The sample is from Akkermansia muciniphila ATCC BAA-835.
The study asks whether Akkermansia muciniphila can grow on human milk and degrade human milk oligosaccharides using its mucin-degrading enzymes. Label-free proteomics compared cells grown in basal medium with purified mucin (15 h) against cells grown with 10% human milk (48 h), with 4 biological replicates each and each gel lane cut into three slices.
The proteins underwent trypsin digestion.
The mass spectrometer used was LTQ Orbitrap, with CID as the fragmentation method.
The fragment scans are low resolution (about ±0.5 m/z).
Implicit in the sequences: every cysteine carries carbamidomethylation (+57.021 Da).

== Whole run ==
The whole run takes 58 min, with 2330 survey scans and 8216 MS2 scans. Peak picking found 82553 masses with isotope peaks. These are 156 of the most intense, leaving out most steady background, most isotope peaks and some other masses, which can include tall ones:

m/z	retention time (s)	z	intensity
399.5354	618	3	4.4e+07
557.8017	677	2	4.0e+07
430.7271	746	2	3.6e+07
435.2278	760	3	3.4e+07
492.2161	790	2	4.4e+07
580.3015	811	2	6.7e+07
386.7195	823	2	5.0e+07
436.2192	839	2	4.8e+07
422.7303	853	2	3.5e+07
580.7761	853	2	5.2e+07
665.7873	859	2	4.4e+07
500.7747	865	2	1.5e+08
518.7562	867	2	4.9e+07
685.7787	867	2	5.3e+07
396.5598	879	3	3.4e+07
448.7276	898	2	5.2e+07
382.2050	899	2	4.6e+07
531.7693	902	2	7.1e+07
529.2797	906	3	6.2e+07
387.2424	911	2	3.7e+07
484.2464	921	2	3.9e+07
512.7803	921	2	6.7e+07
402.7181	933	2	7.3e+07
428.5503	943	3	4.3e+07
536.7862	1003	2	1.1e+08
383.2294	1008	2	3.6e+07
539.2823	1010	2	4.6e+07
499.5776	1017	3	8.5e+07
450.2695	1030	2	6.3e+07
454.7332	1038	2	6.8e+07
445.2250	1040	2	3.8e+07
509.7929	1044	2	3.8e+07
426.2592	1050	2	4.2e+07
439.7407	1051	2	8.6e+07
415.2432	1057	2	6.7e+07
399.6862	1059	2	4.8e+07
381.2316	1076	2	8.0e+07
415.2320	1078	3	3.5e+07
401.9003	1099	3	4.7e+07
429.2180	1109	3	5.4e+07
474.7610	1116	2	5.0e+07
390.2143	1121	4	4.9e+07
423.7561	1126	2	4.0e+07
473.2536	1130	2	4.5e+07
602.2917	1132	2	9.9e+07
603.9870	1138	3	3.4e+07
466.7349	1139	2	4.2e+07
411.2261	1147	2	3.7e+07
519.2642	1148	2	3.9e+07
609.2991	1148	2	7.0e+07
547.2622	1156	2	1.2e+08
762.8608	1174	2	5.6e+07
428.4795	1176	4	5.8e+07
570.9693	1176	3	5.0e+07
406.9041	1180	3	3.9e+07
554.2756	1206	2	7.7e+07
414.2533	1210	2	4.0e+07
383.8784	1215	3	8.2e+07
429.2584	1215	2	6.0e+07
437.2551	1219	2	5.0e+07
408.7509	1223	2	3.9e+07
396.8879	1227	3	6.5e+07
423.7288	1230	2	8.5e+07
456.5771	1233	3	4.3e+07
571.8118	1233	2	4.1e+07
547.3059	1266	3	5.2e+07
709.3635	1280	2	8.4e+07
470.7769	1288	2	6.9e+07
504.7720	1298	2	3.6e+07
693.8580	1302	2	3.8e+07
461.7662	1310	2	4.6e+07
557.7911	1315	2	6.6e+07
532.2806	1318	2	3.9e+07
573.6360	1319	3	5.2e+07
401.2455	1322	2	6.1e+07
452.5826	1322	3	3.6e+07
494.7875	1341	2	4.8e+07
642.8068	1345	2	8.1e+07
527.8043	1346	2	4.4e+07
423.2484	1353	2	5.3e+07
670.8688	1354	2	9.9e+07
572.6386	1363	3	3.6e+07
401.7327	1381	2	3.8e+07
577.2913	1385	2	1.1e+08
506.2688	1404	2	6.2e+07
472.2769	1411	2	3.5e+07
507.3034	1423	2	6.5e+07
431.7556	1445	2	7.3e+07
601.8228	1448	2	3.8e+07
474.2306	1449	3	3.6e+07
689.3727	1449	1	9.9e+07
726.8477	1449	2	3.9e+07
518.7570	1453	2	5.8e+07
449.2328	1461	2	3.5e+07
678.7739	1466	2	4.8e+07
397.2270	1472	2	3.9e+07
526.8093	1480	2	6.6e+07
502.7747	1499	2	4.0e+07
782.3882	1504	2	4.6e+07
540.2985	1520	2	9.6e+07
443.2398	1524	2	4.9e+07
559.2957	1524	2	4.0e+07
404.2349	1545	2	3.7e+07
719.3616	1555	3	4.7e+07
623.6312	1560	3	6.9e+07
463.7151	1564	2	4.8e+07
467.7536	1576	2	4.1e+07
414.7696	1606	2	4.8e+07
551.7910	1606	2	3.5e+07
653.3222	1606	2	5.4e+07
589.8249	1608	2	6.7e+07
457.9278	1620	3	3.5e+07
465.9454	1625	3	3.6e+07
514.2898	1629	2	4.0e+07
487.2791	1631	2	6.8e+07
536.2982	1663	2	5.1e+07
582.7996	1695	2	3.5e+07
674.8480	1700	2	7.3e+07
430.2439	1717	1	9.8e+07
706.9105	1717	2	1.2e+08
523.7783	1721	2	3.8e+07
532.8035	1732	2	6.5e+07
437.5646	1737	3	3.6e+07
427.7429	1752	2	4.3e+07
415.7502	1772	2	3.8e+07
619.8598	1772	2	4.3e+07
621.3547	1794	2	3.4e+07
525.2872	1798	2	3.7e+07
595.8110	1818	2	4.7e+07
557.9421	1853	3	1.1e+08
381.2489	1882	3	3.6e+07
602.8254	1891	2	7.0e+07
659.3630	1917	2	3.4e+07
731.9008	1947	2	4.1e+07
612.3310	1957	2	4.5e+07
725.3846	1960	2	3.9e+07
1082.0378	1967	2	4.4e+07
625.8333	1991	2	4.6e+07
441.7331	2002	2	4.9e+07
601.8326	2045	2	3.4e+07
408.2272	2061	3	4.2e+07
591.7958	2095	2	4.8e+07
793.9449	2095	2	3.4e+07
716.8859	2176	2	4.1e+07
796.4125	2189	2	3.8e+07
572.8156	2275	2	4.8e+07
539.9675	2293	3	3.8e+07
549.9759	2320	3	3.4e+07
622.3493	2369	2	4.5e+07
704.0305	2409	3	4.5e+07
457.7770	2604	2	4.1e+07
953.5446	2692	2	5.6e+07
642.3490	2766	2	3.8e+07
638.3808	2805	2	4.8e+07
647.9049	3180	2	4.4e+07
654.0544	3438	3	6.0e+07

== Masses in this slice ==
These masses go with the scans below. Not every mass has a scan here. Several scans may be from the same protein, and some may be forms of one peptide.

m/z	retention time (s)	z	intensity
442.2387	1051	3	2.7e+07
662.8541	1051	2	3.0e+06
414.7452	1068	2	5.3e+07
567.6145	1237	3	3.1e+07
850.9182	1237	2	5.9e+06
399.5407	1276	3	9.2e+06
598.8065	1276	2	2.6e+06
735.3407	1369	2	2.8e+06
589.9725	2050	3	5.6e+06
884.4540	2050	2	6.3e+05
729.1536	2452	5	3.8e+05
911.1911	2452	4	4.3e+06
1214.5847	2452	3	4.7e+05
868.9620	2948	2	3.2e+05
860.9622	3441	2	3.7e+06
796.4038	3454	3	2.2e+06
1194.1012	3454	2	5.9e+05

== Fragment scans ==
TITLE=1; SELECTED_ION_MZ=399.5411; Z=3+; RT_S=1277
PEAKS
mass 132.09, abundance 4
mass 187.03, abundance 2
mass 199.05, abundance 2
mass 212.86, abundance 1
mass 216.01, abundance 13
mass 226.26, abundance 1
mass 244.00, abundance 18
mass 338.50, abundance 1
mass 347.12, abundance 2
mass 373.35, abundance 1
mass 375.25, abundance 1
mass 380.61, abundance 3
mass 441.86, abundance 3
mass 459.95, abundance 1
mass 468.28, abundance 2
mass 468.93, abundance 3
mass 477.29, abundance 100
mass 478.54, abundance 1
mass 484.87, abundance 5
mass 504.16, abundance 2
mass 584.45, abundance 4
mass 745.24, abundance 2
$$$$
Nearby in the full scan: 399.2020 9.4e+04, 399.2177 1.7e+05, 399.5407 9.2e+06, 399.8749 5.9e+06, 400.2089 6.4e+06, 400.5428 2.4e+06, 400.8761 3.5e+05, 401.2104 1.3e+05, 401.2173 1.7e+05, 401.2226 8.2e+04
Best hit: GWAHLQEVEK
Reliability: 0.99
From: methylmalonyl-CoA mutase (Amuc_1983, B2UNS8)
Assigned peaks:
a2: 216.01
b2: 244.00
y9 3+: 380.61
y7 2+: 441.86
y8 2+: 477.29

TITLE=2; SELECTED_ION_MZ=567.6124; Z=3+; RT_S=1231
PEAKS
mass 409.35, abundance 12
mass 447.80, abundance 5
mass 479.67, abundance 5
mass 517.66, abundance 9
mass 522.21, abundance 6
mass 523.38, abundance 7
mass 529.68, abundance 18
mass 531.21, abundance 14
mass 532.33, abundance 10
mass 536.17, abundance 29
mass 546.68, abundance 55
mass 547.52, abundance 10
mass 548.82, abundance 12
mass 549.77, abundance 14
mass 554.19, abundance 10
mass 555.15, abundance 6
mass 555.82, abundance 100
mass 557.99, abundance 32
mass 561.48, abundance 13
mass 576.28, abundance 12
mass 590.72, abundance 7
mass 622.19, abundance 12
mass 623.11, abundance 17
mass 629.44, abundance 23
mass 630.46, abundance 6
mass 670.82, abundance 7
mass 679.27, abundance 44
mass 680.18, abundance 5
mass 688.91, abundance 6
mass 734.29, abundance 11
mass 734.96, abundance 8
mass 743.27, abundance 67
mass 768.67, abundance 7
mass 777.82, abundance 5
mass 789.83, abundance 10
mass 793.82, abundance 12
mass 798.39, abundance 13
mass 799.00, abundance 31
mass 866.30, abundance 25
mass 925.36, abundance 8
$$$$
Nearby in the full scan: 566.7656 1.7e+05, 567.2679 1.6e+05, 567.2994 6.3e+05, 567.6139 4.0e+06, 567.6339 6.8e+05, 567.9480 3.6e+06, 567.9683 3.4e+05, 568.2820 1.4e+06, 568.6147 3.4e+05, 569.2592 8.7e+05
Best hit: NTQLHLQDETTICK
Reliability: 0.99
From: methylmalonyl-CoA mutase (Amuc_1983, B2UNS8)
Assigned peaks:
b7-H2O 2+: 409.35
y13 3+: 529.68
b9-H2O 2+: 531.21
y9 2+: 554.19
b5-H2O: 576.28
b10 2+: 590.72
y5: 622.19
y10 2+: 623.11
y11 2+: 679.27
b12-H2O 2+: 688.91
y6-NH3 or y12-H2O 2+: 734.29
y12 2+: 743.27
b13 2+: 777.82
y13 2+: 793.82
y7: 866.30

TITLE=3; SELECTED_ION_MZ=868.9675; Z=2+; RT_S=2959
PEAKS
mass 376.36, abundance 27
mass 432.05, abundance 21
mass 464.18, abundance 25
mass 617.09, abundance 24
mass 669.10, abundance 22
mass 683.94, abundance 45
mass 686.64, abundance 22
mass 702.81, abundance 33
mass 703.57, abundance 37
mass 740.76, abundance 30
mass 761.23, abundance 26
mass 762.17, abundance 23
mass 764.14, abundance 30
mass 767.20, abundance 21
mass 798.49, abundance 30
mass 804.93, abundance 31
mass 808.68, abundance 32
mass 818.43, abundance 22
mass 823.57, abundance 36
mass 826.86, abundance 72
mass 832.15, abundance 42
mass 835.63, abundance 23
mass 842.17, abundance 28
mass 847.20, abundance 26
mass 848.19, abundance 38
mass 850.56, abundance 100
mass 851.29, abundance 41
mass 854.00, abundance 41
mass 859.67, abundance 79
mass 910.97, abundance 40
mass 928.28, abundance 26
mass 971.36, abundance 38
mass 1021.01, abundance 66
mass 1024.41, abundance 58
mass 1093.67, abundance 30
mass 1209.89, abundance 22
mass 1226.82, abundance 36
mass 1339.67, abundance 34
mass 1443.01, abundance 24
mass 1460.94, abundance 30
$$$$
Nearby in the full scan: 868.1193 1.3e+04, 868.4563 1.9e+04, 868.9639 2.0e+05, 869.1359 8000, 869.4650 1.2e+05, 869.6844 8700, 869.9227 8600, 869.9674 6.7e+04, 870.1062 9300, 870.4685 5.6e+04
Best hit: AGVAVDSILDM[Oxidation]EILFK
Reliability: 0.90
From: methylmalonyl-CoA mutase (Amuc_1983, B2UNS8)
Assigned peaks:
a9: 798.49
y14 2+: 804.93
prec-H2O 2+: 859.67
y8: 1024.41
y11: 1339.67

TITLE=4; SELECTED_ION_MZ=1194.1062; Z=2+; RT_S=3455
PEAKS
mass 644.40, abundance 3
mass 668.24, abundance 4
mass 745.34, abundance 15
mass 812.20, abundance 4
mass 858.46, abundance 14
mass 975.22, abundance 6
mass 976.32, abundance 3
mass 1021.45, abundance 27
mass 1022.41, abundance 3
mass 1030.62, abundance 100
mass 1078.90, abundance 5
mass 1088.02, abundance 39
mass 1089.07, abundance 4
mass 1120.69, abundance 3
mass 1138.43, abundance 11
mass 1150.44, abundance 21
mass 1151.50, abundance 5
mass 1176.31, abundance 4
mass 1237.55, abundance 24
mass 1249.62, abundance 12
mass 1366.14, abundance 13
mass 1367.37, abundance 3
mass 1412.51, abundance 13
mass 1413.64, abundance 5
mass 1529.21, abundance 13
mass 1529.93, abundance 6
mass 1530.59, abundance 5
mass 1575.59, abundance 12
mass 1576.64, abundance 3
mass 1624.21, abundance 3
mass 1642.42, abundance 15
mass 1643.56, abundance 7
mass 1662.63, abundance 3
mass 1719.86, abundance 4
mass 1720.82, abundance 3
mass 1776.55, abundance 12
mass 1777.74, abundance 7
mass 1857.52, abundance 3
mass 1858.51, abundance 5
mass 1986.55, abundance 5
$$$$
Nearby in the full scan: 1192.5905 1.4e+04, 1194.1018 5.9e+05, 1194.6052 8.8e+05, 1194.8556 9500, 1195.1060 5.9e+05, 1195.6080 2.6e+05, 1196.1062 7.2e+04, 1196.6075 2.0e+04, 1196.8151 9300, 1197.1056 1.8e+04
Best hit: VIDPWGGSYYVEYLTNELIR
Reliability: 0.99
From: methylmalonyl-CoA mutase (Amuc_1983, B2UNS8)
Assigned peaks:
y5: 644.40
b6: 668.24
y6: 745.34
b8: 812.20
y7: 858.46
b9: 975.22
b9 isotope: 976.32
y8: 1021.45
y8 isotope: 1022.41
y17 2+: 1030.62
y18-H2O 2+: 1078.90
y18 2+: 1088.02
b10: 1138.43
y9: 1150.44
y9 isotope: 1151.50
b11: 1237.55
y10: 1249.62
y11: 1412.51
y11 isotope: 1413.64
b13: 1529.21
y12: 1575.59
y12 isotope: 1576.64
b14: 1642.42
b14 isotope: 1643.56
y13: 1662.63
y14: 1719.86
y14 isotope: 1720.82
y15: 1776.55
y15 isotope: 1777.74
b16: 1857.52
b16 isotope: 1858.51
b17: 1986.55

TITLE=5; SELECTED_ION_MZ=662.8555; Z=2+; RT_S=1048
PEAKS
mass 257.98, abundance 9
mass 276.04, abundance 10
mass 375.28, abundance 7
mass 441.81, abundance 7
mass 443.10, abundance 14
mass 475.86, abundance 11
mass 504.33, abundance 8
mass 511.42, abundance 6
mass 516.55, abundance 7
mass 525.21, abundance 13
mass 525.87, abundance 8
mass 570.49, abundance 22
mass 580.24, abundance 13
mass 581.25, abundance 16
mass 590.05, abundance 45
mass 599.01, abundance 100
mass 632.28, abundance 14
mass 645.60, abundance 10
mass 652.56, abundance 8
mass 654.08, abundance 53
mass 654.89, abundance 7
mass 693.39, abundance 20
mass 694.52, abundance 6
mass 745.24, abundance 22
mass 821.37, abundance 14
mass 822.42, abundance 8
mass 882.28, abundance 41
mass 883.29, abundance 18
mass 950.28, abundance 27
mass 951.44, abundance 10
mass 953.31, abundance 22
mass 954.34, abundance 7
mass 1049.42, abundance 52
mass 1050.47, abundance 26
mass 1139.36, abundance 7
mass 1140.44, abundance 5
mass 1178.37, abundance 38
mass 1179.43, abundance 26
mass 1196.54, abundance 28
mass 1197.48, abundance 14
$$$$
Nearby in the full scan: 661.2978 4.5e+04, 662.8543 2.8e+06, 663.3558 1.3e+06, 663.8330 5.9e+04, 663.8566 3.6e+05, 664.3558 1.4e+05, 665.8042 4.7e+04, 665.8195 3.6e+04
Best hit: KGWAHLQEVEK
Reliability: 0.99
From: methylmalonyl-CoA mutase (Amuc_1983, B2UNS8)
Assigned peaks:
y2-H2O: 257.98
y2: 276.04
y3: 375.28
y7 2+: 441.81
b4: 443.10
b8 2+: 475.86
y4: 504.33
b9 2+: 525.21
y9 2+: 570.49
b5: 580.24
b10 2+ or y10-H2O 2+: 590.05
y10 2+: 599.01
y5: 632.28
prec-H2O 2+: 654.08
b6: 693.39
b6 isotope: 694.52
y6: 745.24
b7: 821.37
b7 isotope: 822.42
y7: 882.28
y7 isotope: 883.29
b8: 950.28
b8 isotope: 951.44
y8: 953.31
y8 isotope: 954.34
b9: 1049.42
b9 isotope: 1050.47
y9: 1139.36
y9 isotope: 1140.44
b10: 1178.37
b10 isotope: 1179.43
y10: 1196.54
y10 isotope: 1197.48

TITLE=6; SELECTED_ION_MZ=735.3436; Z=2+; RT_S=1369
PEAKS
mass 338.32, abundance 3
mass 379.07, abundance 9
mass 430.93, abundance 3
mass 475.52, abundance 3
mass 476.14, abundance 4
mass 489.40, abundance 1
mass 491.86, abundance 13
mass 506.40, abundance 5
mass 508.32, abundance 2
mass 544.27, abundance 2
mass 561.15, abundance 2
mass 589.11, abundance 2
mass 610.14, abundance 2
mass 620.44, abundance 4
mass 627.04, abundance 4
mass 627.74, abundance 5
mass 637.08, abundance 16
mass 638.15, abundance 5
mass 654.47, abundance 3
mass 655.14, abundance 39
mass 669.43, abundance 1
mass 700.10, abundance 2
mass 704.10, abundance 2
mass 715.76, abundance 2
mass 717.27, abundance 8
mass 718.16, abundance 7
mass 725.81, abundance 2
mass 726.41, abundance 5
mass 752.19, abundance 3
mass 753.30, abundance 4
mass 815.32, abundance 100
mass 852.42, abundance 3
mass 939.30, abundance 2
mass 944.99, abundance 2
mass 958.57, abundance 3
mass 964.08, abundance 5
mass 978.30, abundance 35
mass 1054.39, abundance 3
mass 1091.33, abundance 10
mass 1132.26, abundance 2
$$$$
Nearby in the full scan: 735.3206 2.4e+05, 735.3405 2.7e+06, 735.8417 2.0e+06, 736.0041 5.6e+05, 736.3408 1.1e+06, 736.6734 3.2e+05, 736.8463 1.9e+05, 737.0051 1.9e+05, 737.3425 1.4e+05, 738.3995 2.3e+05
Best hit: NTYIYPPDPSM[Oxidation]R
Reliability: 0.99
From: methylmalonyl-CoA mutase (Amuc_1983, B2UNS8)
Assigned peaks:
b3: 379.07
y10 2+: 627.74
b5-H2O: 637.08
b5: 655.14
y6-H2O: 700.10
b6: 752.19
y7: 815.32
y8: 978.30
y9: 1091.33

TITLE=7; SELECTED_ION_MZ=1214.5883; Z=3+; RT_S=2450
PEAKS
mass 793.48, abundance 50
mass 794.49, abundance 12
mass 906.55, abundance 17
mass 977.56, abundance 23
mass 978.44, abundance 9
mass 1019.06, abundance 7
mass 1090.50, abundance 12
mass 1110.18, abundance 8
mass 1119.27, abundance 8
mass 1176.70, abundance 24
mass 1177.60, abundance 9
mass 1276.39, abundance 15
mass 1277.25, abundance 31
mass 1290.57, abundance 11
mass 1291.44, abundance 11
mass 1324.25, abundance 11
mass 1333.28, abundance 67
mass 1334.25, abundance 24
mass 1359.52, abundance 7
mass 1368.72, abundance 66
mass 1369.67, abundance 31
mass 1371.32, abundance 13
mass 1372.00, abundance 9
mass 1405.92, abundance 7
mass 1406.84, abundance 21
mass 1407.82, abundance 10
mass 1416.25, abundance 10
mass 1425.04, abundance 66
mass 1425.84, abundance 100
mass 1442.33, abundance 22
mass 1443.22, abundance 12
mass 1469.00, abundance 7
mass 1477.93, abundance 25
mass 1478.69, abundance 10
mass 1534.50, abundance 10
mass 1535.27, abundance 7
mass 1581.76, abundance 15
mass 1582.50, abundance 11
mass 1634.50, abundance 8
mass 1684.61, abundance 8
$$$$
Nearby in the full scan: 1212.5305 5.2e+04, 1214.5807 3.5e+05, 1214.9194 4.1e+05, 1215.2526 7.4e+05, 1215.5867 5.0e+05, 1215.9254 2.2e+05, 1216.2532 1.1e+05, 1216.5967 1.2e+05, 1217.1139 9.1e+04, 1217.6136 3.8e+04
Best hit: TCIEALAAACGHTQSLHTNSLDEAIALPTDFSAR
Reliability: 0.90
From: methylmalonyl-CoA mutase (Amuc_1983, B2UNS8)
Assigned peaks:
y7: 793.48
y7 isotope: 794.49
y8: 906.55
y9: 977.56
y9 isotope: 978.44
b19 2+: 1019.06
a11 or y10: 1090.50
b21-H2O 2+: 1110.18
b21 2+: 1119.27
b22 2+: 1176.70
y12: 1290.57
y24 2+: 1291.44
b25-H2O 2+: 1324.25
b25 2+: 1333.28
b26 2+: 1368.72
y25 2+: 1371.32
y13: 1405.92
y26 2+: 1406.84
b27-H2O 2+: 1416.25
b27 2+: 1425.04
y27 2+: 1442.33
y28 2+: 1477.93
y29 2+: 1534.50
b30 2+: 1581.76
y31 2+: 1634.50

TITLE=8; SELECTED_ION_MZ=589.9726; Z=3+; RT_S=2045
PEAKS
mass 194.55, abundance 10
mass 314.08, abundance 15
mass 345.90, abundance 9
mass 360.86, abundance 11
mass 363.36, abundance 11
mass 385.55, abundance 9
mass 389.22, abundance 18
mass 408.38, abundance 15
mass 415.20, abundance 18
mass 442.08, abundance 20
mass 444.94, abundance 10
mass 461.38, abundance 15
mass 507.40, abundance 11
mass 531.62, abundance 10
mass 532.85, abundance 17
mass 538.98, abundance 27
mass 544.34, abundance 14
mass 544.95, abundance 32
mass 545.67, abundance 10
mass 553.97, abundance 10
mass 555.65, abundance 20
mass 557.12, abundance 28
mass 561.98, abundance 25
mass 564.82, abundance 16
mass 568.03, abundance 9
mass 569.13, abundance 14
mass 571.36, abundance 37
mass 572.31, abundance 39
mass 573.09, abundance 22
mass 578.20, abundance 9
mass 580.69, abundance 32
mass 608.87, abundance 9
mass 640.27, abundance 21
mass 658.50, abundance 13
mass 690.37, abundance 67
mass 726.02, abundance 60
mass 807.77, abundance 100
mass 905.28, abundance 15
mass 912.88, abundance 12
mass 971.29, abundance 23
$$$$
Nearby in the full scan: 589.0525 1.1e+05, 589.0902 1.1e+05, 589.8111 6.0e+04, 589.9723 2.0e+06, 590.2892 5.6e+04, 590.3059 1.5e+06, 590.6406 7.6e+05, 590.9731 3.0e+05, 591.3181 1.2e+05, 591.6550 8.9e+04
Best hit: GPYATMYVARPWTVR
Reliability: 0.90
From: methylmalonyl-CoA mutase (Amuc_1983, B2UNS8)
Assigned peaks:
b4: 389.22
b8 2+: 442.08
y13 3+: 538.98
y4-NH3: 544.34
b10 2+: 555.65
y14 3+: 571.36
y5-H2O or y10 2+: 640.27
y5: 658.50
y11 2+: 690.37
y12 2+: 726.02
y13 2+: 807.77

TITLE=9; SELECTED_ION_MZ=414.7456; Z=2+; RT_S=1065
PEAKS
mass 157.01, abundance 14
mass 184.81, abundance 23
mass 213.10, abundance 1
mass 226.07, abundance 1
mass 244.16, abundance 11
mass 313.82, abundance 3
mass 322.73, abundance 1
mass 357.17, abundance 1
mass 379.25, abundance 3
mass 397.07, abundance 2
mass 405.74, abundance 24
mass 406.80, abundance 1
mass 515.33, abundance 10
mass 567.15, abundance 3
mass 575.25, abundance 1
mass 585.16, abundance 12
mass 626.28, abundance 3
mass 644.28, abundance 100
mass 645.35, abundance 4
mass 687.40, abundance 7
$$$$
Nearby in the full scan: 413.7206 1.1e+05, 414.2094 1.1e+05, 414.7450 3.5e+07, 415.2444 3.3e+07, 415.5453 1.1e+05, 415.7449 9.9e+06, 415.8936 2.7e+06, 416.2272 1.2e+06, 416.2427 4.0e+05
Best hit: AIETGLPK
Reliability: 0.99
From: methylmalonyl-CoA mutase (Amuc_1983, B2UNS8)
Assigned peaks:
a2: 157.01
b2: 184.81
y2: 244.16
y3: 357.17
y7 2+: 379.25
prec-H2O 2+: 405.74
y5: 515.33
b6-H2O: 567.15
b6: 585.16
y6-H2O: 626.28
y6: 644.28
y6 isotope: 645.35

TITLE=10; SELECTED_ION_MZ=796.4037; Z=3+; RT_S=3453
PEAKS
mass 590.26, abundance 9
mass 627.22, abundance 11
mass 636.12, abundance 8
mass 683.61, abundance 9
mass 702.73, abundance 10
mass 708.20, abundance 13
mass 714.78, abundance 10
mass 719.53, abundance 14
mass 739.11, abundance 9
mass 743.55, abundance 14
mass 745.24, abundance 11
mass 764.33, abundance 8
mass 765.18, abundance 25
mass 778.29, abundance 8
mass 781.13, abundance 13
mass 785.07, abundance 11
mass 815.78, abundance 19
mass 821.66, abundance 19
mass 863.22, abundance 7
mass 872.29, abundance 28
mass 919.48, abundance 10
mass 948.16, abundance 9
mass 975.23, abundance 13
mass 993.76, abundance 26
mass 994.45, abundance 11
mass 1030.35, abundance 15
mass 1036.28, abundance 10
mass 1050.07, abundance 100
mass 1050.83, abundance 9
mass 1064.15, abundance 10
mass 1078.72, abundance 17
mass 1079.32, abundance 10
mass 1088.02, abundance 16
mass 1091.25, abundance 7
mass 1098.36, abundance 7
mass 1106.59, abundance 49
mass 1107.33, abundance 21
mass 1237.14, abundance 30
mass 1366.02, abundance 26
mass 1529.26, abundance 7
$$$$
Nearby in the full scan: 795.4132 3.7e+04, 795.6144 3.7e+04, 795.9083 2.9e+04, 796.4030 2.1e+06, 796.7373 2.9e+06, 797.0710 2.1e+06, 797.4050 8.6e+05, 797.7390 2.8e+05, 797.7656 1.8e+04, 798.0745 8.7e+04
Same neutral mass as scan 4, in a different charge state and at about the same time. Recurring here: scan 4's b9, b11, b13, y6, y17 2+ and y18 2+.
Best hit: VIDPWGGSYYVEYLTNELIR
Reliability: 0.90
From: methylmalonyl-CoA mutase (Amuc_1983, B2UNS8)
Assigned peaks:
y5-NH3: 627.22
b12 2+: 683.61
y6: 745.24
b13 2+: 765.18
b14 2+: 821.66
b15-H2O 2+: 863.22
b15 2+: 872.29
b9: 975.23
b17 2+: 993.76
y17 2+: 1030.35
b18 2+: 1050.07
y18 2+: 1088.02
b19 2+: 1106.59
b11: 1237.14
b13: 1529.26

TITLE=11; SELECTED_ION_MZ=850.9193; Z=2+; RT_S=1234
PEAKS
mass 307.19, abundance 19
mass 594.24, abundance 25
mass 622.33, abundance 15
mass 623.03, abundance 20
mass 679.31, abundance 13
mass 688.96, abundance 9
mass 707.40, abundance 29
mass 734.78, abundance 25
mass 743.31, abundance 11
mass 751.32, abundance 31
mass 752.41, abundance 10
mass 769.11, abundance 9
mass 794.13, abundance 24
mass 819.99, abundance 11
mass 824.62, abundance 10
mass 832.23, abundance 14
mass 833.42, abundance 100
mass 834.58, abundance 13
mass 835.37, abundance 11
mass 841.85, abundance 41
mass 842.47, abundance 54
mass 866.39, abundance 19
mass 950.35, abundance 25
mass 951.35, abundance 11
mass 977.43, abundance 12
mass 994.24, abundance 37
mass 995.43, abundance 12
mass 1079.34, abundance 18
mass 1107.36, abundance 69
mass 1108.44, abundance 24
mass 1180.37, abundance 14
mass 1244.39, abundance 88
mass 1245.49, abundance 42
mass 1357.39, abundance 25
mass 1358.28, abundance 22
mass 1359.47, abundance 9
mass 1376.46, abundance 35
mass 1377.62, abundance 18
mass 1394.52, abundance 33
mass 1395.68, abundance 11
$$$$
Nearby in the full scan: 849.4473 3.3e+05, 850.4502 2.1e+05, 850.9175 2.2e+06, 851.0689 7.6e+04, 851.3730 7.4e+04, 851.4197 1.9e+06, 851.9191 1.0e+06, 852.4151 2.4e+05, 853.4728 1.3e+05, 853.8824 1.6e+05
Same neutral mass as scan 2, at another charge and at about the same time. The peaks in common include that scan's y5, y7, y10 2+, y12 2+ and y13 2+.
Best hit: NTQLHLQDETTICK
Reliability: 0.99
From: methylmalonyl-CoA mutase (Amuc_1983, B2UNS8)
Assigned peaks:
y2: 307.19
b5: 594.24
y5: 622.33
y10 2+: 623.03
a6 or y11 2+: 679.31
b6: 707.40
y12 2+: 743.31
y6: 751.32
y6 isotope: 752.41
y13 2+: 794.13
prec-H2O 2+: 841.85
y7: 866.39
b8: 950.35
b8 isotope: 951.35
y8: 994.24
y8 isotope: 995.43
b9: 1079.34
y9: 1107.36
y9 isotope: 1108.44
b10: 1180.37
y10: 1244.39
y10 isotope: 1245.49
y11: 1357.39
y11 isotope: 1358.28
b12-H2O: 1376.46
b12: 1394.52
b12 isotope: 1395.68

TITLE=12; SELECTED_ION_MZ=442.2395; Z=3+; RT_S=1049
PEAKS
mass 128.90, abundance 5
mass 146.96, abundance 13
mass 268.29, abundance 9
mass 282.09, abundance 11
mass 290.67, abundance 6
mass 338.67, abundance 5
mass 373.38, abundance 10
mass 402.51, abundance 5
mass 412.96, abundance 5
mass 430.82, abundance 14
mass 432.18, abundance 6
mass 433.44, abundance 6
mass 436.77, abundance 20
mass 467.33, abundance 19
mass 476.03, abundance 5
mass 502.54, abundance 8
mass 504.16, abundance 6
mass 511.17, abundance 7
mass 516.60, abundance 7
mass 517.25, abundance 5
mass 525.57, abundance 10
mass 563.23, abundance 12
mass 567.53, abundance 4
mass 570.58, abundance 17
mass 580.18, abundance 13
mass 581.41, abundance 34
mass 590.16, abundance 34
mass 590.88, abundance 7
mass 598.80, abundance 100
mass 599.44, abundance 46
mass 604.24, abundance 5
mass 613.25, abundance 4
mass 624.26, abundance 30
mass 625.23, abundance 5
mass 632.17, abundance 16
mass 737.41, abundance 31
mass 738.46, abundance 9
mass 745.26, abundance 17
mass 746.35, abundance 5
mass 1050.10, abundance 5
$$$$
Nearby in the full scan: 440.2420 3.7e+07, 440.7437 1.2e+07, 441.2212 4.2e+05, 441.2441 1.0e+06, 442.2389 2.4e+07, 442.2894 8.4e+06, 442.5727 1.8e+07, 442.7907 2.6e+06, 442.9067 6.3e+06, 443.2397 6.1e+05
Same neutral mass as scan 5, in a different charge state and at about the same time. Recurring here: that scan's b5, b9 2+, y4, y5, y6, y9 2+ and y10 2+.
Best hit: KGWAHLQEVEK
Reliability: 0.99
From: methylmalonyl-CoA mutase (Amuc_1983, B2UNS8)
Assigned peaks:
y1-H2O: 128.90
y1: 146.96
b5-NH3 2+ or b5-H2O 2+: 282.09
b5 2+: 290.67
y6 2+: 373.38
y4: 504.16
b9 2+: 525.57
b5-NH3: 563.23
y9 2+: 570.58
b5: 580.18
b10 2+: 590.16
y10 2+: 598.80
y5: 632.17
y6: 745.26
y6 isotope: 746.35

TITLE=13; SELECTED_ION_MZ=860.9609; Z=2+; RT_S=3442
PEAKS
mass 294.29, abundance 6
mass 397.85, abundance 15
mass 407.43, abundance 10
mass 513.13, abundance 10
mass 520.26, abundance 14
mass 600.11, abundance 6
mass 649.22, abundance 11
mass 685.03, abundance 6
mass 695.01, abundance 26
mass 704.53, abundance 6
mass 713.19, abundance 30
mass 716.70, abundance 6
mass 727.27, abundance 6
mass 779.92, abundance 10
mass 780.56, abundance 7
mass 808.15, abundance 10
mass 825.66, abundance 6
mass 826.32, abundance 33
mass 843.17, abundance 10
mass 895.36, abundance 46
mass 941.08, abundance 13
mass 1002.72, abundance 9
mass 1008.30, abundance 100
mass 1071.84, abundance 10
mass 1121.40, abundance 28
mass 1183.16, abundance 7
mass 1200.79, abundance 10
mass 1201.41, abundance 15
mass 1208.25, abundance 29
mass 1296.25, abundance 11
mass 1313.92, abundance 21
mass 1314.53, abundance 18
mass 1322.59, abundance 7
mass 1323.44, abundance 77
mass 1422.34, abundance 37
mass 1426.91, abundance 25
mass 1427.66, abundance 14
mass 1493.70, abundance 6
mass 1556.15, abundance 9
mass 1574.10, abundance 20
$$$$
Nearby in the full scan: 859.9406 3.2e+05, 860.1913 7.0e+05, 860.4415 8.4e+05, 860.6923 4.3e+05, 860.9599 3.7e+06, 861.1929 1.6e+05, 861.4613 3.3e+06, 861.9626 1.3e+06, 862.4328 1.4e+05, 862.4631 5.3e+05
Best hit: AGVAVDSILDMEILFK
Reliability: 0.99
From: methylmalonyl-CoA mutase (Amuc_1983, B2UNS8)
Assigned peaks:
y2: 294.29
b5: 397.85
b6: 513.13
y4: 520.26
b7: 600.11
y5: 649.22
a8: 685.03
b8-H2O: 695.01
b8: 713.19
y6: 780.56
b9-H2O: 808.15
y15 2+: 825.66
b9: 826.32
y7: 895.36
y8: 1008.30
y9: 1121.40
b12-H2O: 1183.16
b12: 1201.41
y10: 1208.25
b13: 1314.53
y11: 1323.44
y12: 1422.34
b14: 1427.66
y13: 1493.70

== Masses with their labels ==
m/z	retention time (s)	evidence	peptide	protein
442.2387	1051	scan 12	KGWAHLQEVEK	methylmalonyl-CoA mutase (B2UNS8)
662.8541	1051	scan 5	KGWAHLQEVEK	methylmalonyl-CoA mutase (B2UNS8)
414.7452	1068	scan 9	AIETGLPK	methylmalonyl-CoA mutase (B2UNS8)
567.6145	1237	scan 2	NTQLHLQDETTICK	methylmalonyl-CoA mutase (B2UNS8)
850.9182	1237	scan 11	NTQLHLQDETTICK	methylmalonyl-CoA mutase (B2UNS8)
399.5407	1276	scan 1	GWAHLQEVEK	methylmalonyl-CoA mutase (B2UNS8)
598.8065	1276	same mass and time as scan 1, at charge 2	GWAHLQEVEK	methylmalonyl-CoA mutase (B2UNS8)
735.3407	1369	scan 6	NTYIYPPDPSM[Oxidation]R	methylmalonyl-CoA mutase (B2UNS8)
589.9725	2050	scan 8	GPYATMYVARPWTVR	methylmalonyl-CoA mutase (B2UNS8)
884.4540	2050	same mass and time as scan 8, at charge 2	GPYATMYVARPWTVR	methylmalonyl-CoA mutase (B2UNS8)
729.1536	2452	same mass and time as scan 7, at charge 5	TCIEALAAACGHTQSLHTNSLDEAIALPTDFSAR	methylmalonyl-CoA mutase (B2UNS8)
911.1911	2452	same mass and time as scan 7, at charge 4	TCIEALAAACGHTQSLHTNSLDEAIALPTDFSAR	methylmalonyl-CoA mutase (B2UNS8)
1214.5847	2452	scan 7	TCIEALAAACGHTQSLHTNSLDEAIALPTDFSAR	methylmalonyl-CoA mutase (B2UNS8)
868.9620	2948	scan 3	AGVAVDSILDM[Oxidation]EILFK	methylmalonyl-CoA mutase (B2UNS8)
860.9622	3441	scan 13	AGVAVDSILDMEILFK	methylmalonyl-CoA mutase (B2UNS8)
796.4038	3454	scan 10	VIDPWGGSYYVEYLTNELIR	methylmalonyl-CoA mutase (B2UNS8)
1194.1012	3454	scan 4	VIDPWGGSYYVEYLTNELIR	methylmalonyl-CoA mutase (B2UNS8)

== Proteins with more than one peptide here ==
- Scans 1, 2, 3, 4, 5, 6, 7, 8, 9, 10, 11, 12 and 13: 9 peptides of methylmalonyl-CoA mutase (Amuc_1983, B2UNS8). These scans cover residues 64-78, 130-145, 199-210, 339-372, 376-420 and 427-434 of its 714 residues.